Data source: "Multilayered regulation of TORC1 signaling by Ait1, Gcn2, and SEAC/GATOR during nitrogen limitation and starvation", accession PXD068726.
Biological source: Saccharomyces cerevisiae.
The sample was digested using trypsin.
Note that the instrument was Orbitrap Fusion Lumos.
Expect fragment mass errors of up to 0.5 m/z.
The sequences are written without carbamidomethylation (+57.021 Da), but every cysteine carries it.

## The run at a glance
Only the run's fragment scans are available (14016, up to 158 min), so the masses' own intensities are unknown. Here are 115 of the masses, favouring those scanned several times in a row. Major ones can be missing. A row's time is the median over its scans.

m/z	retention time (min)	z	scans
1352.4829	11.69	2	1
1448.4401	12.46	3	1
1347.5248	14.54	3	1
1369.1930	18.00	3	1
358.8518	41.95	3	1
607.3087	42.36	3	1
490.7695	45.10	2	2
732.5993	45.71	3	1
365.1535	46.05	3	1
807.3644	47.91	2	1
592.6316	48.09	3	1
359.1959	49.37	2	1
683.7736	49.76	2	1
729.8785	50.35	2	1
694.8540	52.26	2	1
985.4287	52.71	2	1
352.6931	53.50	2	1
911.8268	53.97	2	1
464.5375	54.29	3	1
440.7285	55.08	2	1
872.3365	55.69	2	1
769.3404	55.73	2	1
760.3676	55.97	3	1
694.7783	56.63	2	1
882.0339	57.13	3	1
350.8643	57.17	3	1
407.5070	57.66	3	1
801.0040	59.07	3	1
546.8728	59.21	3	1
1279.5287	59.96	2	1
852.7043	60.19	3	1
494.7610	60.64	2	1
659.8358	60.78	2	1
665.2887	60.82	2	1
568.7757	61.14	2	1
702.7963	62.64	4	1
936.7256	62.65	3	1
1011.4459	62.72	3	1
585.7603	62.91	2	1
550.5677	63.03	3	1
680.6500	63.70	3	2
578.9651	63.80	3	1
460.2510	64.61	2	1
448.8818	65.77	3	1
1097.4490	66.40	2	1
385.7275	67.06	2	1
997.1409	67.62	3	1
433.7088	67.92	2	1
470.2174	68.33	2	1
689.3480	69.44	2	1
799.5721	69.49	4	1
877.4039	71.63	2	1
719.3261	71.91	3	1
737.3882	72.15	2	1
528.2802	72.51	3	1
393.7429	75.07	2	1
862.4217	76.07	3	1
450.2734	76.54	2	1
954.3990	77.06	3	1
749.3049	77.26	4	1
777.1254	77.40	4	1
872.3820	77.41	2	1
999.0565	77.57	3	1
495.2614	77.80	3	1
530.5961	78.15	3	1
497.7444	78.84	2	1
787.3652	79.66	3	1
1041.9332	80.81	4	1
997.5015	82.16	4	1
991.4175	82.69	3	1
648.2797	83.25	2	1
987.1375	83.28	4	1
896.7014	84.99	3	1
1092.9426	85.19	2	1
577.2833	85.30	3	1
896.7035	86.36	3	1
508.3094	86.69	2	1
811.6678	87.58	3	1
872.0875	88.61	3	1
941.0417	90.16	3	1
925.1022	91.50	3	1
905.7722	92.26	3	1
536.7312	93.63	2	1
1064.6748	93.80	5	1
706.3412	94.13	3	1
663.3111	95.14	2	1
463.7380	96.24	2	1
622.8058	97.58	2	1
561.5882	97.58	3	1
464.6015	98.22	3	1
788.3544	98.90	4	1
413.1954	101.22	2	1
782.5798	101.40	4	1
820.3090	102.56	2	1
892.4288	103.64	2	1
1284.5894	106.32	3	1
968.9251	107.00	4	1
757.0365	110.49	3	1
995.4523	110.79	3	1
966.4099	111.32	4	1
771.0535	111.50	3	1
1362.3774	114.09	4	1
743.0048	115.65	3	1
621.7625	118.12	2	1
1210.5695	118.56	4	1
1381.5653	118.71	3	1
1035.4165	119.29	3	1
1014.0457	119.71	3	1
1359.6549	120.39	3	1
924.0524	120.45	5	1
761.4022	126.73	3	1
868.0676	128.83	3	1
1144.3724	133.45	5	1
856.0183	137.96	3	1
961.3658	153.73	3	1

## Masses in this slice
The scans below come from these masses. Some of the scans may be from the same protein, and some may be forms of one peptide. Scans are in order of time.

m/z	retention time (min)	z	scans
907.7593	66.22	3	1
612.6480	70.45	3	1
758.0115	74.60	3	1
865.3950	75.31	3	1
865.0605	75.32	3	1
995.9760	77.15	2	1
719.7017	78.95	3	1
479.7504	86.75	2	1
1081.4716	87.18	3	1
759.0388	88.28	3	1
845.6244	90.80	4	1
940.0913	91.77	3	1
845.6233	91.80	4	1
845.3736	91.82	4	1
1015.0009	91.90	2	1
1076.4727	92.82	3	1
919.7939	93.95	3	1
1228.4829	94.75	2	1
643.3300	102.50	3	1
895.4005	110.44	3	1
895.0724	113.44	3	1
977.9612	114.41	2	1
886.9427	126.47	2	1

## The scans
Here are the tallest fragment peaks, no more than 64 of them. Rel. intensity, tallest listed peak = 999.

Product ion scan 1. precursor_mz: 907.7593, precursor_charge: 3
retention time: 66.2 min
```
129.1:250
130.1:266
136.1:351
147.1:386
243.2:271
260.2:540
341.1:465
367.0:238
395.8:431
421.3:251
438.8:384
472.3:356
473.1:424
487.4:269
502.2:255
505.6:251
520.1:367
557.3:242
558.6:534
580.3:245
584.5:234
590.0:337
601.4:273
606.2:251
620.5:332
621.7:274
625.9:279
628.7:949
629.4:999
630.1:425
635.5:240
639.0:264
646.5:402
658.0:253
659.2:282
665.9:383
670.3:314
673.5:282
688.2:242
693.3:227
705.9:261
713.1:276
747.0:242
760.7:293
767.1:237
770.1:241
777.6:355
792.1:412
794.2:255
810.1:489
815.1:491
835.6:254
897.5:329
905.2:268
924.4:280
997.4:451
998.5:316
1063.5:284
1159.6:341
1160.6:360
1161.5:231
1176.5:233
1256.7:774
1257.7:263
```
Possible identities:
- KIKS[Phospho]STSVQSSAT[Phospho]PPSNTSSNPDIK (speculative)
- KIKSSTS[Phospho]VQSSAT[Phospho]PPSNTSSNPDIK (speculative)
- KIKSS[Phospho]TSVQSSAT[Phospho]PPSNTSSNPDIK (speculative)
- KIKSST[Phospho]SVQSSAT[Phospho]PPSNTSSNPDIK (speculative)
These differ only in where the modification sits.
Annotation, taking the likeliest candidate: y_1 = 147.1, y_2 = 260.2, y_4 = 472.3, y_6 = 673.5, y_11 = 1159.6, y_11(2+) = 580.3, y_12 = 1256.7, y_12(2+) = 628.7, y_22(2+) = 1176.5, y_1-H2O = 129.1, y_1-NH3 = 130.1, y_2-NH3 = 243.2, y_13-H3PO4(2+) = 670.3, y_14-H3PO4(2+) = 705.9, y_12 13C = 1257.7

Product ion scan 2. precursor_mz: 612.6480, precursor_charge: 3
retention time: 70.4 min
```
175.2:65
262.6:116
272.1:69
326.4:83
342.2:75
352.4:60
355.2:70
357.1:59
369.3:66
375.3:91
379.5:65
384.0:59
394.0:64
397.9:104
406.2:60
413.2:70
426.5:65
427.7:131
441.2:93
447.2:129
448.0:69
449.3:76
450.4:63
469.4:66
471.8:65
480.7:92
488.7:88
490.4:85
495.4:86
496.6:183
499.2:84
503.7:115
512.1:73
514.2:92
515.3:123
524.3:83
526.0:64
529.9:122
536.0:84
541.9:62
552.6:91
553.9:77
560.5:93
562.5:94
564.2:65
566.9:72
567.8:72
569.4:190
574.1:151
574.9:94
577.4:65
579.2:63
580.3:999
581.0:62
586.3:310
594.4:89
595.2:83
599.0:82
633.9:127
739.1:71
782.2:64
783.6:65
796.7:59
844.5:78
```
Possible identities:
- RRQT[Phospho]QLEQDELLAR (fair)
Annotation: y_1 = 175.2, y_7 = 844.5, b_3 = 441.2, b_7(2+) = 496.6, b_4-H3PO4 = 524.3, b_4-H3PO4(2+) = 262.6, b_9-H3PO4(2+) = 569.4, b_10-H3PO4(2+) = 633.9, a_3 = 413.2, p-H3PO4(3+) = 580.3

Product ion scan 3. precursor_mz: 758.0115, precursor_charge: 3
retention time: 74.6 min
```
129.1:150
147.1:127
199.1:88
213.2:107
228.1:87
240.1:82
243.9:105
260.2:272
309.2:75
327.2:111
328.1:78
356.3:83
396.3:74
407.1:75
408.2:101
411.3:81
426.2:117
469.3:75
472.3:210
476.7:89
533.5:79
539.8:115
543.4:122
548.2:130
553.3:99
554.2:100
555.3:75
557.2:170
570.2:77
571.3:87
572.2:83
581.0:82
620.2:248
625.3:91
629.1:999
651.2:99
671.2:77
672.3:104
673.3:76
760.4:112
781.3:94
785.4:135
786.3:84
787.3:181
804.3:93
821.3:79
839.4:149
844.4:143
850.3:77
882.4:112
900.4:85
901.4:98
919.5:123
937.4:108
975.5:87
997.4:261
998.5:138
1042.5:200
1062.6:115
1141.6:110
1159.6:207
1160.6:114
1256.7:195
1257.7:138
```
Possible identities:
- SSTS[Phospho]VQSSATPPSNTSSNPDIK (speculative)
- S[Phospho]STSVQSSATPPSNTSSNPDIK (speculative)
- SS[Phospho]TSVQSSATPPSNTSSNPDIK (speculative)
- SST[Phospho]SVQSSATPPSNTSSNPDIK (speculative)
These differ only in where the modification sits.
Annotation, taking the likeliest candidate: y_1 = 147.1, y_2 = 260.2, y_4 = 472.3, y_7 = 760.4, y_9 = 975.5, y_10 = 1062.6, y_11 = 1159.6, y_12 = 1256.7, y_12(2+) = 629.1, y_1-H2O = 129.1, y_11-H2O = 1141.6, y_11-H2O(2+) = 571.3, b_11-H2O(2+) = 548.2, b_19-H3PO4(2+) = 900.4, y_11 13C = 1160.6, y_12 13C = 1257.7

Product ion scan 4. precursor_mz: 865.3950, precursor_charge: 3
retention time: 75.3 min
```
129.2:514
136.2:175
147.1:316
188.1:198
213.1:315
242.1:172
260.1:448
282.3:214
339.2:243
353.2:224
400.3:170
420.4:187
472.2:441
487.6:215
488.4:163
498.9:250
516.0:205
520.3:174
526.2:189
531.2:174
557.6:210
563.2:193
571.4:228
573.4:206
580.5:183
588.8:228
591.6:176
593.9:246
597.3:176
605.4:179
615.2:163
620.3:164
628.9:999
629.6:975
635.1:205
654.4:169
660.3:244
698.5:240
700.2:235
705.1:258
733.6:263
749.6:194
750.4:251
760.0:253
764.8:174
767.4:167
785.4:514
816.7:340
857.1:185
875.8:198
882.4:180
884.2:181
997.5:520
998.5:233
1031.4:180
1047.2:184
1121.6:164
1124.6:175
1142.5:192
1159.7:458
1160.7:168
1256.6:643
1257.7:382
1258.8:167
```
Possible identities:
- IKS[Phospho]STSVQSSAT[Phospho]PPSNTSSNPDIK via the M+1 peak (speculative)
- IKS[Phospho]STSVQSS[Phospho]ATPPSNTSSNPDIK via the M+1 peak (speculative)
- IKSSTS[Phospho]VQSSAT[Phospho]PPSNTSSNPDIK via the M+1 peak (speculative)
- IKSSTS[Phospho]VQSS[Phospho]ATPPSNTSSNPDIK via the M+1 peak (speculative)
These differ only in where the modification sits.
Annotation, taking the likeliest candidate: y_1 = 147.1, y_2 = 260.1, y_3(2+) = 188.1, y_4 = 472.2, y_11 = 1159.7, y_12 = 1256.6, y_12(2+) = 628.9, b_5 = 597.3, y_11-NH3 = 1142.5, y_15-H3PO4(2+) = 749.6, y_17-H3PO4(2+) = 857.1, b_12-H2O(2+) = 660.3, b_2 or y_2-H2O = 242.1, y_11 13C = 1160.7, y_12 13C = 1257.7

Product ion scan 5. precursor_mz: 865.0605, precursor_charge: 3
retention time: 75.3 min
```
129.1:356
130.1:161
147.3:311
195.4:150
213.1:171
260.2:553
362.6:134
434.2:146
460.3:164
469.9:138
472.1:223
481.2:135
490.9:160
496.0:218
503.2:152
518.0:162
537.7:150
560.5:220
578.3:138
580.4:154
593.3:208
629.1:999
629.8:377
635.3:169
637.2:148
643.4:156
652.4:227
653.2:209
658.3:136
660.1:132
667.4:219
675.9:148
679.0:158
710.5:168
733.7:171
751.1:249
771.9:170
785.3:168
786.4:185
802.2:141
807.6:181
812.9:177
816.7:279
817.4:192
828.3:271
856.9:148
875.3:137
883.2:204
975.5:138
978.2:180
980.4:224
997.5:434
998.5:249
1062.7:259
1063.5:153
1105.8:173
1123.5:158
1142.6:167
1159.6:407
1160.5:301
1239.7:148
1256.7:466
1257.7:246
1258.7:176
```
Possible identities:
- IKS[Phospho]S[Phospho]TSVQSSATPPSNTSSNPDIK (speculative)
- IKSS[Phospho]TSVQS[Phospho]SATPPSNTSSNPDIK (speculative)
- IKS[Phospho]STSVQS[Phospho]SATPPSNTSSNPDIK (speculative)
- IKSSTS[Phospho]VQSS[Phospho]ATPPSNTSSNPDIK (speculative)
These differ only in where the modification sits.
Annotation, taking the likeliest candidate: y_1 = 147.3, y_2 = 260.2, y_4 = 472.1, y_9 = 975.5, y_10 = 1062.7, y_11 = 1159.6, y_11(2+) = 580.4, y_12 = 1256.7, y_12(2+) = 629.1, y_16(2+) = 802.2, y_1-H2O = 129.1, y_11-NH3 = 1142.6, b_9-H3PO4 = 980.4, b_9-H3PO4(2+) = 490.9, b_12-H3PO4 or y_12-NH3 = 1239.7, y_11 13C = 1160.5, y_12 13C = 1257.7

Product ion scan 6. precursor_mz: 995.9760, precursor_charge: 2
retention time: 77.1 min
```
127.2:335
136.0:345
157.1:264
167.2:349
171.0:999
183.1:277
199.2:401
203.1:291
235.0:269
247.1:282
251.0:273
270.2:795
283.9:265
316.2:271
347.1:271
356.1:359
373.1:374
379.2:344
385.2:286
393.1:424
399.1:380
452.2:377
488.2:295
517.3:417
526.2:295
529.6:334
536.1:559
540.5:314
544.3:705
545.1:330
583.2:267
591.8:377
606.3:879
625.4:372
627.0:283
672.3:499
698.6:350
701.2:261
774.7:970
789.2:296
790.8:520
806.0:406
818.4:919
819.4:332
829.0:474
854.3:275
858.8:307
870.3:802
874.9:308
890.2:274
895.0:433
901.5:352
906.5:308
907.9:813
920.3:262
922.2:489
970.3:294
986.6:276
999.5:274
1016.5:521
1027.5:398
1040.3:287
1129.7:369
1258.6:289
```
Possible identities:
- VVAETTYIDT[Phospho]PDTETKK (firm)
Annotation: y_5 = 606.3, y_7 = 818.4, y_8 = 999.5, b_2 = 199.2, b_3 = 270.2, b_4 = 399.1, y_4-NH3 = 488.2, y_8-H3PO4 = 901.5, y_9-H3PO4 = 1016.5, y_10-H3PO4 = 1129.7, b_6-H2O = 583.2, a_2 = 171.0, immonium Y = 136.0, y_7 13C = 819.4

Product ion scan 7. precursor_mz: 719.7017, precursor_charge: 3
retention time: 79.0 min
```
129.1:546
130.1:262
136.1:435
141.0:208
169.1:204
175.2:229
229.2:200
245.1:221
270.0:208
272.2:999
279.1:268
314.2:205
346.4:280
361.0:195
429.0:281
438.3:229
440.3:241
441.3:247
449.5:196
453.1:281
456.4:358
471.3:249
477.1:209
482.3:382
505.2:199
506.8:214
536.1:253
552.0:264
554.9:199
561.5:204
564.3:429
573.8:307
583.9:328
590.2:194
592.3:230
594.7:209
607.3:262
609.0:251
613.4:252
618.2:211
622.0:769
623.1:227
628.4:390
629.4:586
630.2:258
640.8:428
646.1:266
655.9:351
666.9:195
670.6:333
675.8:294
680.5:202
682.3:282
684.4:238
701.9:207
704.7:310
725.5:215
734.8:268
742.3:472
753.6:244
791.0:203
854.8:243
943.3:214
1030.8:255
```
Possible identities:
- INNNIT[Phospho]PPPSSSLNPGAAGKK (good)
Annotation: y_7 = 628.4, y_8 = 742.3, y_13(2+) = 607.3, y_14(2+) = 655.9, y_15(2+) = 704.7, y_20(3+) = 682.3, y_1-H2O = 129.1, y_8-NH3 = 725.5, b_4-H2O = 438.3, a_3 or y_3-H2O = 314.2, b_4 or y_5-H2O = 456.4

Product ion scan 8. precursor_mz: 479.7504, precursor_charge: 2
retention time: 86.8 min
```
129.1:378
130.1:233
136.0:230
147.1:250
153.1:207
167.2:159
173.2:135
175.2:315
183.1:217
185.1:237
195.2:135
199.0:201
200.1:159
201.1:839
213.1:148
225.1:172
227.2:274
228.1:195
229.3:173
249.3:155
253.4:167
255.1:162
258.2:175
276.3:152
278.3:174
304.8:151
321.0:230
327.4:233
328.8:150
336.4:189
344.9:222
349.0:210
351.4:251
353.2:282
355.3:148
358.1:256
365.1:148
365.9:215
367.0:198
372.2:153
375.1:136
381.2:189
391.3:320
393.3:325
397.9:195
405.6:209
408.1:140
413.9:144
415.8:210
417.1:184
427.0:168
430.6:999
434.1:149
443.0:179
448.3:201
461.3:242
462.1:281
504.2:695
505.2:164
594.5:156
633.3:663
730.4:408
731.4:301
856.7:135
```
Possible identities:
- DLPELTDR (fair)
Annotation: y_1 = 175.2, y_3 = 391.3, y_4 = 504.2, y_5 = 633.3, y_6 = 730.4, y_6(2+) = 365.9, a_2 = 201.1, y_4 13C = 505.2

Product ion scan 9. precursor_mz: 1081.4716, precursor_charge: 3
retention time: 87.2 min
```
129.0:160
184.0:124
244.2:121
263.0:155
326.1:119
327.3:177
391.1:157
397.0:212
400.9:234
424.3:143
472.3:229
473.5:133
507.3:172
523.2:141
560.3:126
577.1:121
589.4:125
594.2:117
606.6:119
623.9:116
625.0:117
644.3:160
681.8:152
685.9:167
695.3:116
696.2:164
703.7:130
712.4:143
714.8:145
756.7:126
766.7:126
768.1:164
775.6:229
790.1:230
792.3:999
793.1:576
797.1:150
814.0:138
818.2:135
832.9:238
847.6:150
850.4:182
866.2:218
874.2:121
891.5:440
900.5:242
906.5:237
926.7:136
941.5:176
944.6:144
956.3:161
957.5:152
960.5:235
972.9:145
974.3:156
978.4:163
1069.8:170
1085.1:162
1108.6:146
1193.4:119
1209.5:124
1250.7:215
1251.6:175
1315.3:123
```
Possible identities:
- TGS[Phospho]PHLPQGTMDAEQTNM[Oxidation]GTNSVPTSSASSR (tentative)
- T[Phospho]GSPHLPQGTMDAEQTNM[Oxidation]GTNSVPTSSASSR (speculative)
These differ only in where the modification sits.
Annotation, taking the likeliest candidate: y_5 = 507.3, y_6 = 594.2, y_7 = 695.3, y_8 = 792.3, y_9 = 891.5, y_10 = 978.4, y_13 = 1250.7, y_15(2+) = 756.7, b_3 = 326.1, b_5 = 560.3, y_2-H2O = 244.2, y_10-H2O = 960.5, b_8-H3PO4(2+) = 400.9, y_13 13C = 1251.6

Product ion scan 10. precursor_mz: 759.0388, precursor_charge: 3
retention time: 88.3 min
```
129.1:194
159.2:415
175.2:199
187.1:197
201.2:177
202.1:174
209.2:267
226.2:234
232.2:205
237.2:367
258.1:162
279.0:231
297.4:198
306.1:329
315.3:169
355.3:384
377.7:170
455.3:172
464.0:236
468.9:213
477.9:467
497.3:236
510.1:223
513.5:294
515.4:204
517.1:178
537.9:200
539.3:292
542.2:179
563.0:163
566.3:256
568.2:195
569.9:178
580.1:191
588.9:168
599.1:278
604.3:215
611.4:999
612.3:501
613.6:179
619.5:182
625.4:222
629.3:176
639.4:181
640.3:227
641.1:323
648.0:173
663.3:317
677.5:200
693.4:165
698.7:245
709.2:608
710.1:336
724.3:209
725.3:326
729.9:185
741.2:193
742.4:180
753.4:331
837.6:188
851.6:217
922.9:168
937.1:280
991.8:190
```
Possible identities:
- HVTSNTLNSAGGNSLLPQAT[Phospho]GR (good)
Annotation: y_1 = 175.2, y_2 = 232.2, y_5 = 612.3, y_6 = 709.2, y_6(2+) = 355.3, b_2 = 237.2, b_5 = 539.3, b_6 = 640.3, b_7 = 753.4, b_9(2+) = 477.9, b_10(2+) = 513.5, y_6-H3PO4 = 611.4, y_7-H3PO4 = 724.3, y_8-H3PO4 = 837.6, a_2 = 209.2, y_6 13C = 710.1

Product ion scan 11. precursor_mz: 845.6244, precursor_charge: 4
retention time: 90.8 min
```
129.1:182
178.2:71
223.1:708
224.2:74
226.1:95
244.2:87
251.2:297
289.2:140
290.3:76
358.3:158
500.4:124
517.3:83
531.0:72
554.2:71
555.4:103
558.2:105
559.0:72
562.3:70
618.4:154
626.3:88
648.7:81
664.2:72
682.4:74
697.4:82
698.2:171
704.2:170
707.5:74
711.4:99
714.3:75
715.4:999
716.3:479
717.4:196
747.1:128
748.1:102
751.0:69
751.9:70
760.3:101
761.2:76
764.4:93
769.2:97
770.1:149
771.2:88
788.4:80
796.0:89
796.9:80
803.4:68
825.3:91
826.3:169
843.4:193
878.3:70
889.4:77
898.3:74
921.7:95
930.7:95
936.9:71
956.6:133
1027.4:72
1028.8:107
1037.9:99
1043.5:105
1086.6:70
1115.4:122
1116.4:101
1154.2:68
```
Possible identities:
- HISTDFS[Phospho]DDDLEKEEHNDQSLQPTVENR via the M+1 peak (tentative)
- HIS[Phospho]TDFSDDDLEKEEHNDQSLQPTVENR via the M+1 peak (speculative)
- HIST[Phospho]DFSDDDLEKEEHNDQSLQPTVENR via the M+1 peak (speculative)
- HISTDFSDDDLEKEEHNDQS[Phospho]LQPTVENR via the M+1 peak (speculative)
These differ only in where the modification sits.
Annotation, taking the likeliest candidate: y_2 = 289.2, y_4 = 517.3, y_5 = 618.4, y_6 = 715.4, y_6(2+) = 358.3, y_7 = 843.4, y_8 = 956.6, y_9 = 1043.5, b_2 = 251.2, b_5 = 554.2, y_6-H2O = 697.4, y_15-H2O(2+) = 889.4, b_10-H3PO4 = 1115.4, b_10-H3PO4(2+) = 558.2, a_2 = 223.1, y_6 13C = 716.3, b_10-H3PO4 13C = 1116.4

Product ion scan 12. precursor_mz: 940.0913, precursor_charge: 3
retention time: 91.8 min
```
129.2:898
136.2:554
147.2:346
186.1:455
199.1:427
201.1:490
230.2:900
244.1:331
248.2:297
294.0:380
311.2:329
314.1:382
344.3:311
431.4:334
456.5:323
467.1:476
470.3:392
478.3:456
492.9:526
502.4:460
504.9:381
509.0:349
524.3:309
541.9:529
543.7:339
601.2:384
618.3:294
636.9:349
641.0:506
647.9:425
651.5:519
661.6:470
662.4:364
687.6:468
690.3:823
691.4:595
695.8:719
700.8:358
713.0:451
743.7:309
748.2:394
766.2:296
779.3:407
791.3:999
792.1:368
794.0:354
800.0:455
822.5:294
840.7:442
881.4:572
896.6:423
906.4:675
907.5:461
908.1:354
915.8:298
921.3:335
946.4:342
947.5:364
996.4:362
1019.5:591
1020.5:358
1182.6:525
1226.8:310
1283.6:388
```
Possible identities:
- TKS[Phospho]GES[Phospho]TGKVVAETTYIDTPDTETK (speculative)
- T[Phospho]KSGES[Phospho]TGKVVAETTYIDTPDTETK (speculative)
- TKS[Phospho]GEST[Phospho]GKVVAETTYIDTPDTETK (speculative)
- T[Phospho]KSGEST[Phospho]GKVVAETTYIDTPDTETK (speculative)
These differ only in where the modification sits.
Annotation, taking the likeliest candidate: y_1 = 147.2, y_2 = 248.2, y_4 = 478.3, y_6 = 690.3, y_7 = 791.3, y_8 = 906.4, y_9 = 1019.5, y_10 = 1182.6, y_11 = 1283.6, b_2 = 230.2, b_3(2+) = 199.1, b_11(2+) = 618.3, y_1-H2O = 129.2, immonium Y = 136.2, y_9 13C = 1020.5

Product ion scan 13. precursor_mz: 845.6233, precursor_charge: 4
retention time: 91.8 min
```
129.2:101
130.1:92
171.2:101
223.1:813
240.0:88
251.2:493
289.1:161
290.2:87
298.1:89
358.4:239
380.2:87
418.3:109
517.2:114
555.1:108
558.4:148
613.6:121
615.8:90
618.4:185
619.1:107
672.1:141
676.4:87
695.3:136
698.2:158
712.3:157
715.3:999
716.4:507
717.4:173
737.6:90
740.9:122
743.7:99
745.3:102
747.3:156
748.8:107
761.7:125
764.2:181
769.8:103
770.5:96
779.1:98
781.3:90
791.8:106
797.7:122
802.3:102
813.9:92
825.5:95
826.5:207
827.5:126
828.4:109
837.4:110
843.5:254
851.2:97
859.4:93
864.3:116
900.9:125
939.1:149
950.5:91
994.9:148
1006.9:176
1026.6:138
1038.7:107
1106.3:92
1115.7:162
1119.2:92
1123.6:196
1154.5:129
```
Possible identities:
- HIS[Phospho]TDFSDDDLEKEEHNDQSLQPTVENR via the M+1 peak (tentative)
- HIST[Phospho]DFSDDDLEKEEHNDQSLQPTVENR via the M+1 peak (speculative)
- HISTDFS[Phospho]DDDLEKEEHNDQSLQPTVENR via the M+1 peak (speculative)
These differ only in where the modification sits.
Annotation, taking the likeliest candidate: y_2 = 289.1, y_3 = 418.3, y_4 = 517.2, y_5 = 618.4, y_6 = 715.3, y_6(2+) = 358.4, y_7 = 843.5, b_2 = 251.2, b_6 = 781.3, y_7-NH3 = 826.5, b_10-H3PO4(2+) = 558.4, a_2 = 223.1, y_6 13C = 716.4, y_7-NH3 13C = 827.5

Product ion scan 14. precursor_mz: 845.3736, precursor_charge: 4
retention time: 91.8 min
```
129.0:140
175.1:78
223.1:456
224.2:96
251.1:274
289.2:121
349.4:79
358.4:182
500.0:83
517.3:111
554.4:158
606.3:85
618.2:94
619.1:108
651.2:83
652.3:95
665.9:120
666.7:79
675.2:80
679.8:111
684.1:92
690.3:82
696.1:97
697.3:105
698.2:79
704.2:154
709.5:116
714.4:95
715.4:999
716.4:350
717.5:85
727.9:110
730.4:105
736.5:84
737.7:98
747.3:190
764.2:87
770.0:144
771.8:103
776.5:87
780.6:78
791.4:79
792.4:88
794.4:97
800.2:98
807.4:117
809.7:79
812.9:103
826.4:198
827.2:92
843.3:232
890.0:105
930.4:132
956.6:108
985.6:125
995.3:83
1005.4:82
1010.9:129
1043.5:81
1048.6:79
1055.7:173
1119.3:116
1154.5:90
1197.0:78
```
Possible identities:
- HISTDFS[Phospho]DDDLEKEEHNDQSLQPTVENR (fair)
- HIS[Phospho]TDFSDDDLEKEEHNDQSLQPTVENR (speculative)
- HIST[Phospho]DFSDDDLEKEEHNDQSLQPTVENR (speculative)
These differ only in where the modification sits.
Annotation, taking the likeliest candidate: y_1 = 175.1, y_2 = 289.2, y_4 = 517.3, y_5 = 618.2, y_6 = 715.4, y_6(2+) = 358.4, y_7 = 843.3, y_8 = 956.6, y_9 = 1043.5, b_2 = 251.1, b_5 = 554.4, b_13(2+) = 792.4, y_27-H3PO4(3+) = 1048.6, b_18-H3PO4(2+) = 1055.7, a_2 = 223.1, y_6 13C = 716.4

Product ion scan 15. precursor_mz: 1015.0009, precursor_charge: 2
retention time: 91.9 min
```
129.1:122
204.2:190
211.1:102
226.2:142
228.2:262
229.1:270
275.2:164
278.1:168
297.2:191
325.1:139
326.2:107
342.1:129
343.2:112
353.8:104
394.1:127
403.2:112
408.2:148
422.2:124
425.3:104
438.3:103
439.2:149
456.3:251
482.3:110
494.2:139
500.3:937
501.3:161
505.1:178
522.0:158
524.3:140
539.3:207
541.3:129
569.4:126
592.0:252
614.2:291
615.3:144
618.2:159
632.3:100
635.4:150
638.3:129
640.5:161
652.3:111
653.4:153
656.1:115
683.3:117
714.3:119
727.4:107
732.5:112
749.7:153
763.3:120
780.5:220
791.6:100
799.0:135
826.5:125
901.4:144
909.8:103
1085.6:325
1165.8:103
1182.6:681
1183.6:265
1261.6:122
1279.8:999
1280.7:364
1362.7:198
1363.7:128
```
Compared with scan 7, the neutral mass is about 128.10 Da lighter. Moved by the same mass, divided by the ion's charge: scan 7's y_7 to 500.3 (y_6 here), y_14(2+) to 592.0 (y_13(2+) here), y_15(2+) to 640.5 (y_14(2+) here).
Possible identities:
- INNNIT[Phospho]PPPSSSLNPGAAGK (firm)
Annotation: y_2 = 204.2, y_3 = 275.2, y_5 = 403.2, y_6 = 500.3, y_8 = 727.4, y_10 = 901.4, y_12 = 1085.6, y_13 = 1182.6, y_13(2+) = 592.0, y_14 = 1279.8, y_14(2+) = 640.5, b_2 = 228.2, b_3 = 342.1, b_4 = 456.3, b_5 = 569.4, y_1-H2O = 129.1, y_6-H2O = 482.3, y_14-H2O = 1261.6, y_15-H3PO4 = 1362.7, b_2-NH3 = 211.1, b_3-NH3 = 325.1, b_4-H2O = 438.3, b_4-NH3 = 439.2, b_6-H3PO4 = 652.3, a_5 = 541.3, y_6 13C = 501.3, y_13 13C = 1183.6, y_14 13C = 1280.7, y_15-H3PO4 13C = 1363.7

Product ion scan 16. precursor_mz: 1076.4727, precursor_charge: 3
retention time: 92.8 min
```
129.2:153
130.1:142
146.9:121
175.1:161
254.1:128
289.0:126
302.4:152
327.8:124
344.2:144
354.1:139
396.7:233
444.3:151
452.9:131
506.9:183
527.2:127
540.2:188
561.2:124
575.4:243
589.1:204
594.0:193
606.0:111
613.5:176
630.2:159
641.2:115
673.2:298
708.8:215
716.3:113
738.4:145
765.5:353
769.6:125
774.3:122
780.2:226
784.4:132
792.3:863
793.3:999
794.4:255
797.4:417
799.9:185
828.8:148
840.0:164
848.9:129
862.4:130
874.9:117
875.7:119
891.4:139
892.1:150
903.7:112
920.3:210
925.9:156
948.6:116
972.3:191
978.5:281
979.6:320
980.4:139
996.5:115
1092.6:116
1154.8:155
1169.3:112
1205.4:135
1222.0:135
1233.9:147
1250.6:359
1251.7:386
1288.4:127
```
Possible identities:
- TGS[Phospho]PHLPQGTMDAEQTNMGTNSVPTSSASSR via the M+1 peak (tentative)
- T[Phospho]GSPHLPQGTMDAEQTNMGTNSVPTSSASSR via the M+1 peak (speculative)
These differ only in where the modification sits.
Annotation, taking the likeliest candidate: y_1 = 175.1, y_5(2+) = 254.1, y_8 = 792.3, y_8(2+) = 396.7, y_9 = 891.4, y_10 = 978.5, y_11 = 1092.6, y_13 = 1250.6, b_6 = 673.2

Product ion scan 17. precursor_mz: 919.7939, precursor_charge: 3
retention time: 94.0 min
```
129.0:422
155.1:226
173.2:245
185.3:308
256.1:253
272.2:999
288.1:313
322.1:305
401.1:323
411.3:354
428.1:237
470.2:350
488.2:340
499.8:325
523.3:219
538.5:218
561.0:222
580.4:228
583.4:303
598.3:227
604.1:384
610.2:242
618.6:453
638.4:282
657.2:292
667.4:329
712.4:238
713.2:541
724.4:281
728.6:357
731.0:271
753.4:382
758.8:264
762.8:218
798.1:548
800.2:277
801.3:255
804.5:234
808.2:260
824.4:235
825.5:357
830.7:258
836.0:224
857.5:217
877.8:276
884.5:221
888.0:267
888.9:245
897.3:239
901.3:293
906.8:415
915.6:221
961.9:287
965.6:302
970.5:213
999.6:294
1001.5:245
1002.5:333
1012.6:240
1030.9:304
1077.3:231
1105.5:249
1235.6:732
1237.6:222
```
Possible identities:
- SLSEAITKPTPVSLPHSNSDGISS[Phospho]PR (fair)
- SLSEAITKPTPVSLPHSNSDGIS[Phospho]SPR (speculative)
These differ only in where the modification sits.
Annotation, taking the likeliest candidate: y_2 = 272.2, y_9 = 1012.6, y_12(2+) = 667.4, y_23(3+) = 824.4, b_3 = 288.1, b_5 = 488.2, b_14(2+) = 713.2, y_4-H3PO4 = 428.1, y_6-H3PO4 = 598.3, y_8-H3PO4 = 800.2, y_10-H3PO4 = 1001.5, b_5-H2O = 470.2, a_2 = 173.2, y_23(2+) or y_12-H3PO4 = 1235.6

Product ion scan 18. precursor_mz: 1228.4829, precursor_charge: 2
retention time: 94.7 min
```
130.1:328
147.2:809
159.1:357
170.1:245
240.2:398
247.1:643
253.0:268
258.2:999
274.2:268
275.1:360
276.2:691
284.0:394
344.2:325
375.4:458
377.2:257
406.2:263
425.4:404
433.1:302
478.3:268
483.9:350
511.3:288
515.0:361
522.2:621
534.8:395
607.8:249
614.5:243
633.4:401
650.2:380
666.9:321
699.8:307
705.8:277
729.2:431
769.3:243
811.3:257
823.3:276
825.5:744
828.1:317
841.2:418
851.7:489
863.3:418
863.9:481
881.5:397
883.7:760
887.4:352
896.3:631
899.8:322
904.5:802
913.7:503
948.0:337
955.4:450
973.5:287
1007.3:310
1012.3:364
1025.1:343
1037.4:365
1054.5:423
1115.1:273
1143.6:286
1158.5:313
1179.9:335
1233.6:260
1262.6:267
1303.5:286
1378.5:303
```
Possible identities:
- EQHHEDSEEEDSWS[Phospho]QFVEK via the M+1 peak (tentative)
- EQHHEDSEEEDS[Phospho]WSQFVEK via the M+1 peak (speculative)
- EQHHEDS[Phospho]EEEDSWSQFVEK via the M+1 peak (speculative)
These differ only in where the modification sits.
Annotation, taking the likeliest candidate: y_1 = 147.2, y_2 = 276.2, y_3 = 375.4, y_4 = 522.2, y_5 = 650.2, b_2 = 258.2, b_7 = 863.3, b_2-H2O = 240.2, b_3-H2O = 377.2, b_10-NH3 = 1233.6, immonium W = 159.1

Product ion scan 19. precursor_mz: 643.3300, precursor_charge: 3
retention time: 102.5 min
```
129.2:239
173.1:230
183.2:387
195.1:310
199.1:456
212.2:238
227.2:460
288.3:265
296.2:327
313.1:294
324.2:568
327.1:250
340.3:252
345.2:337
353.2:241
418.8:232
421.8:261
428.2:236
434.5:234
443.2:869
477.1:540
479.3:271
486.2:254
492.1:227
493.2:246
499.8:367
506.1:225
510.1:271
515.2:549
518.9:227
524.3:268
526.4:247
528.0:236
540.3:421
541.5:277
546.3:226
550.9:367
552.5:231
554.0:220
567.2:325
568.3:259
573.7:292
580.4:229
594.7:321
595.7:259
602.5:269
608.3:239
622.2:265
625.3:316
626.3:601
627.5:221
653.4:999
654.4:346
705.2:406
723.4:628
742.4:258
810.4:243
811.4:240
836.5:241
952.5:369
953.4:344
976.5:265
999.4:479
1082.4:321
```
Possible identities:
- KWQPLPPEPLDTT[Phospho]PTK (fair)
- KWQPLPPEPLDT[Phospho]TPTK (speculative)
- KWQPLPPEPLDTTPT[Phospho]K (speculative)
These differ only in where the modification sits.
Annotation, taking the likeliest candidate: y_3 = 345.2, y_3(2+) = 173.1, y_4 = 526.4, y_6 = 742.4, y_8 = 952.5, y_8(2+) = 477.1, b_3 = 443.2, b_4 = 540.3, b_5 = 653.4, b_8 = 976.5, y_1-H2O = 129.2, y_4-H3PO4 or y_7(2+) = 428.2, b_5 13C = 654.4

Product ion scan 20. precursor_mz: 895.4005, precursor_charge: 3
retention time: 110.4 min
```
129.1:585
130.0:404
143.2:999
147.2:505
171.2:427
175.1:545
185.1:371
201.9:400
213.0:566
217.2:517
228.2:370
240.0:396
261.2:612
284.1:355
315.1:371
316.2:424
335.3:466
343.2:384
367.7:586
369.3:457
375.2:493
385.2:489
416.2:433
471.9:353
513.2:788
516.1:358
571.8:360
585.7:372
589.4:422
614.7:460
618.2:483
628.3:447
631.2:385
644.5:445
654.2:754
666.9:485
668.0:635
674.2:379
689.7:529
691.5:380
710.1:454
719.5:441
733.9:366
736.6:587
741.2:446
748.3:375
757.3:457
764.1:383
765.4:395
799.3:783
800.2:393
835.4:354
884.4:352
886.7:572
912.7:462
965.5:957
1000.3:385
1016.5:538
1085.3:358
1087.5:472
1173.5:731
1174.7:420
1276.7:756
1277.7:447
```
Possible identities:
- SEADPEGLSNSNIVN[Deamidated]DADNINS[Phospho]ISK (tentative)
- SEADPEGLSNSNIVNDADN[Deamidated]INS[Phospho]ISK (speculative)
- SEADPEGLSNSN[Deamidated]IVNDADNINS[Phospho]ISK (speculative)
- SEADPEGLSN[Deamidated]SNIVNDADNINS[Phospho]ISK (speculative)
Annotation, taking the likeliest candidate: y_1 = 147.2, y_5 = 628.3, y_6 = 741.2, b_2 = 217.2, b_11 = 1087.5, y_1-H2O = 129.1, y_4-H3PO4 = 416.2, y_11-H3PO4 = 1173.5, b_8 or y_14(2+) = 799.3, b_10 or y_18(2+) = 1000.3, y_11-H3PO4 13C = 1174.7

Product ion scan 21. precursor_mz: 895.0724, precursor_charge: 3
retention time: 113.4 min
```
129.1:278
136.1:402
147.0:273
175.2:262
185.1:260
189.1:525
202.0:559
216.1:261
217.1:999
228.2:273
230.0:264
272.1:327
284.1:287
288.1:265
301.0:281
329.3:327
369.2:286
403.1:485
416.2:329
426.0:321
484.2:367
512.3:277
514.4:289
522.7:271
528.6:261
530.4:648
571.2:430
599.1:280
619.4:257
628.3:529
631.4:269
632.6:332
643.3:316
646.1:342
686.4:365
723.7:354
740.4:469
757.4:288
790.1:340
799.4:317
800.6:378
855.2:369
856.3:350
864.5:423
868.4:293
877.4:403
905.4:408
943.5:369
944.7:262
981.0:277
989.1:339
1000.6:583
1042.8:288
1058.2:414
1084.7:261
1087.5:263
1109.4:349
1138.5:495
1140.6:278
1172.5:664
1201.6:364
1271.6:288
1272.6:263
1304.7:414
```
Possible identities:
- SEADPEGLSNSNIVNDADNINSIS[Phospho]K (fair)
- SEADPEGLSNSNIVNDADNINS[Phospho]ISK (speculative)
These differ only in where the modification sits.
Annotation, taking the likeliest candidate: y_1 = 147.0, y_4 = 514.4, y_5 = 628.3, b_2 = 217.1, b_3 = 288.1, b_4 = 403.1, b_7 = 686.4, b_10 = 1000.6, b_11 = 1087.5, b_12 = 1201.6, y_1-H2O = 129.1, y_2-H3PO4 = 216.1, y_3-H3PO4 = 329.3, y_4-H3PO4 = 416.2, y_5-H3PO4 = 530.4, y_7-H3PO4 = 757.4, y_11-H3PO4 = 1172.5, y_12-H3PO4 = 1271.6, b_9-H2O = 868.4, a_2 = 189.1, b_8 or y_14(2+) = 799.4, y_12-H3PO4 13C = 1272.6

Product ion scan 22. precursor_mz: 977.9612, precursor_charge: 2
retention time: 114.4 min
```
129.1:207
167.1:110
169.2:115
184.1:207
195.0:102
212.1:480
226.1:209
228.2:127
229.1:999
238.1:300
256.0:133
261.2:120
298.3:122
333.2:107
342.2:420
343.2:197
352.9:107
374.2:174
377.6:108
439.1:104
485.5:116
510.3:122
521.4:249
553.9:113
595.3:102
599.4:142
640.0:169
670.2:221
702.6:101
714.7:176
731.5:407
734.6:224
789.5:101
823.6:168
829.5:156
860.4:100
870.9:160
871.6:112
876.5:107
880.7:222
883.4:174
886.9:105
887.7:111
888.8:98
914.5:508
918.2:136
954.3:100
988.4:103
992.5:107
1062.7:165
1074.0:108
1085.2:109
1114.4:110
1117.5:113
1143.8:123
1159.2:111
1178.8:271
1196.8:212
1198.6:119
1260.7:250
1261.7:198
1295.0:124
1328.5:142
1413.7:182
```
Possible identities:
- NNLPS[Phospho]APSEM[Oxidation]SPLFLNK (tentative)
- NNLPSAPSEM[Oxidation]S[Phospho]PLFLNK (tentative)
- NNLPSAPS[Phospho]EM[Oxidation]SPLFLNK (speculative)
These differ only in where the modification sits.
Annotation, taking the likeliest candidate: y_2 = 261.2, y_3 = 374.2, y_4 = 521.4, y_6 = 731.5, y_11(2+) = 640.0, b_2 = 229.1, b_3 = 342.2, y_1-H2O = 129.1, y_11-H2O = 1260.7, b_2-NH3 = 212.1

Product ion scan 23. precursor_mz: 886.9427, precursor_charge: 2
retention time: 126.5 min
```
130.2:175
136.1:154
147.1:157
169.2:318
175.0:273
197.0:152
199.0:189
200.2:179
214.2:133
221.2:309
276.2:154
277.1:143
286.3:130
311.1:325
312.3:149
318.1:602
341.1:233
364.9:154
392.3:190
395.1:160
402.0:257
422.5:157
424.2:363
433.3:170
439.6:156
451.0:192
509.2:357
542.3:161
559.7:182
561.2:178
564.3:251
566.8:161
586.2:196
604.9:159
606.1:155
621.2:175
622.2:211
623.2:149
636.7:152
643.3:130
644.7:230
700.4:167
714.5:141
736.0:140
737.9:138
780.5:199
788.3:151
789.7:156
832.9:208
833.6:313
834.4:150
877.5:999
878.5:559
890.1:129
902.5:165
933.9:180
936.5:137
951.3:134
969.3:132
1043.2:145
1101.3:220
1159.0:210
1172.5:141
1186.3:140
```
Possible identities:
- FTPVNITS[Phospho]PNLSFQK (good)
- FTPVNIT[Phospho]SPNLSFQK (speculative)
These differ only in where the modification sits.
Annotation, taking the likeliest candidate: y_1 = 147.1, y_4 = 509.2, y_5 = 622.2, y_7 = 833.6, y_9 = 1101.3, y_12(2+) = 714.5, a_2 = 221.2, a_3 = 318.1, b_5-NH3 or y_9-H2O(2+) = 542.3, p-H2O(2+) = 877.5, y_7 13C = 834.4

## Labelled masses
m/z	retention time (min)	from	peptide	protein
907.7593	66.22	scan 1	KIKS[Phospho]STSVQSSAT[Phospho]PPSNTSSNPDIK (only a guess)	GAT1, if the peptide is right
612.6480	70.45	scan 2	RRQT[Phospho]QLEQDELLAR (uncertain)	CUE5, if the peptide is right
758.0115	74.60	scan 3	SSTS[Phospho]VQSSATPPSNTSSNPDIK (only a guess)	GAT1, if the peptide is right
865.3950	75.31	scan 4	IKS[Phospho]STSVQSSAT[Phospho]PPSNTSSNPDIK via the M+1 peak (only a guess)	GAT1, if the peptide is right
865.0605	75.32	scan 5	IKS[Phospho]S[Phospho]TSVQSSATPPSNTSSNPDIK (only a guess)	GAT1, if the peptide is right
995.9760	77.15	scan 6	VVAETTYIDT[Phospho]PDTETKK	CUE5
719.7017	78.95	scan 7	INNNIT[Phospho]PPPSSSLNPGAAGKK	GAT1
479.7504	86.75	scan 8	DLPELTDR (uncertain)	CUE5, if the peptide is right
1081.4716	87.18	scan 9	TGS[Phospho]PHLPQGTMDAEQTNM[Oxidation]GTNSVPTSSASSR (site uncertain)	VIP1
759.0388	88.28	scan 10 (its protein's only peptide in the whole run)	HVTSNTLNSAGGNSLLPQAT[Phospho]GR	LAS17 (rests on one peptide)
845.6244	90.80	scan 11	HISTDFS[Phospho]DDDLEKEEHNDQSLQPTVENR via the M+1 peak (site uncertain)	SPN1
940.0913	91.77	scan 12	TKS[Phospho]GES[Phospho]TGKVVAETTYIDTPDTETK (only a guess)	CUE5, if the peptide is right
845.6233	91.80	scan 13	HIS[Phospho]TDFSDDDLEKEEHNDQSLQPTVENR via the M+1 peak (site uncertain)	SPN1
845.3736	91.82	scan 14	HISTDFS[Phospho]DDDLEKEEHNDQSLQPTVENR (site uncertain)	SPN1
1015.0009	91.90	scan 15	INNNIT[Phospho]PPPSSSLNPGAAGK	GAT1
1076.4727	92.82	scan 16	TGS[Phospho]PHLPQGTMDAEQTNMGTNSVPTSSASSR via the M+1 peak (site uncertain)	VIP1
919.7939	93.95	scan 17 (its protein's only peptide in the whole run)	SLSEAITKPTPVSLPHSNSDGISS[Phospho]PR (site uncertain)	AHC1 (rests on one peptide)
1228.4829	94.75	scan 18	EQHHEDSEEEDSWS[Phospho]QFVEK via the M+1 peak (site uncertain)	CUE5
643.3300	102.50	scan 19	KWQPLPPEPLDTT[Phospho]PTK (site uncertain)	CUE5
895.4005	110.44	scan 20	SEADPEGLSNSNIVN[Deamidated]DADNINS[Phospho]ISK (only a guess)	VIP1, if the peptide is right
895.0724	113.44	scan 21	SEADPEGLSNSNIVNDADNINSIS[Phospho]K (site uncertain)	VIP1
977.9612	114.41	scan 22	NNLPS[Phospho]APSEM[Oxidation]SPLFLNK (site uncertain)	VIP1
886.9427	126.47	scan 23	FTPVNITS[Phospho]PNLSFQK (site uncertain)	VIP1

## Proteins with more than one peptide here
- Scans 6, 18 and 19: 3 peptides of Ubiquitin-binding protein CUE5 (CUE5, Q08412). These scans cover residues 214-232 and 355-387 of its 411 residues. Scans 2, 8 and 12 may belong here too.
- Scans 7 and 15: 2 peptides of Transcriptional regulatory protein GAT1 (GAT1, P43574). These scans cover residues 364-384 of its 510 residues. Scans 1, 3, 4 and 5 may belong here too.
- Scans 9, 16, 21, 22 and 23: 4 peptides of Inositol hexakisphosphate and diphosphoinositol-pentakisphosphate kinase (VIP1, Q06685). These scans cover residues 21-37, 118-173 and 1100-1114 of its 1146 residues. Scan 20 may belong here too.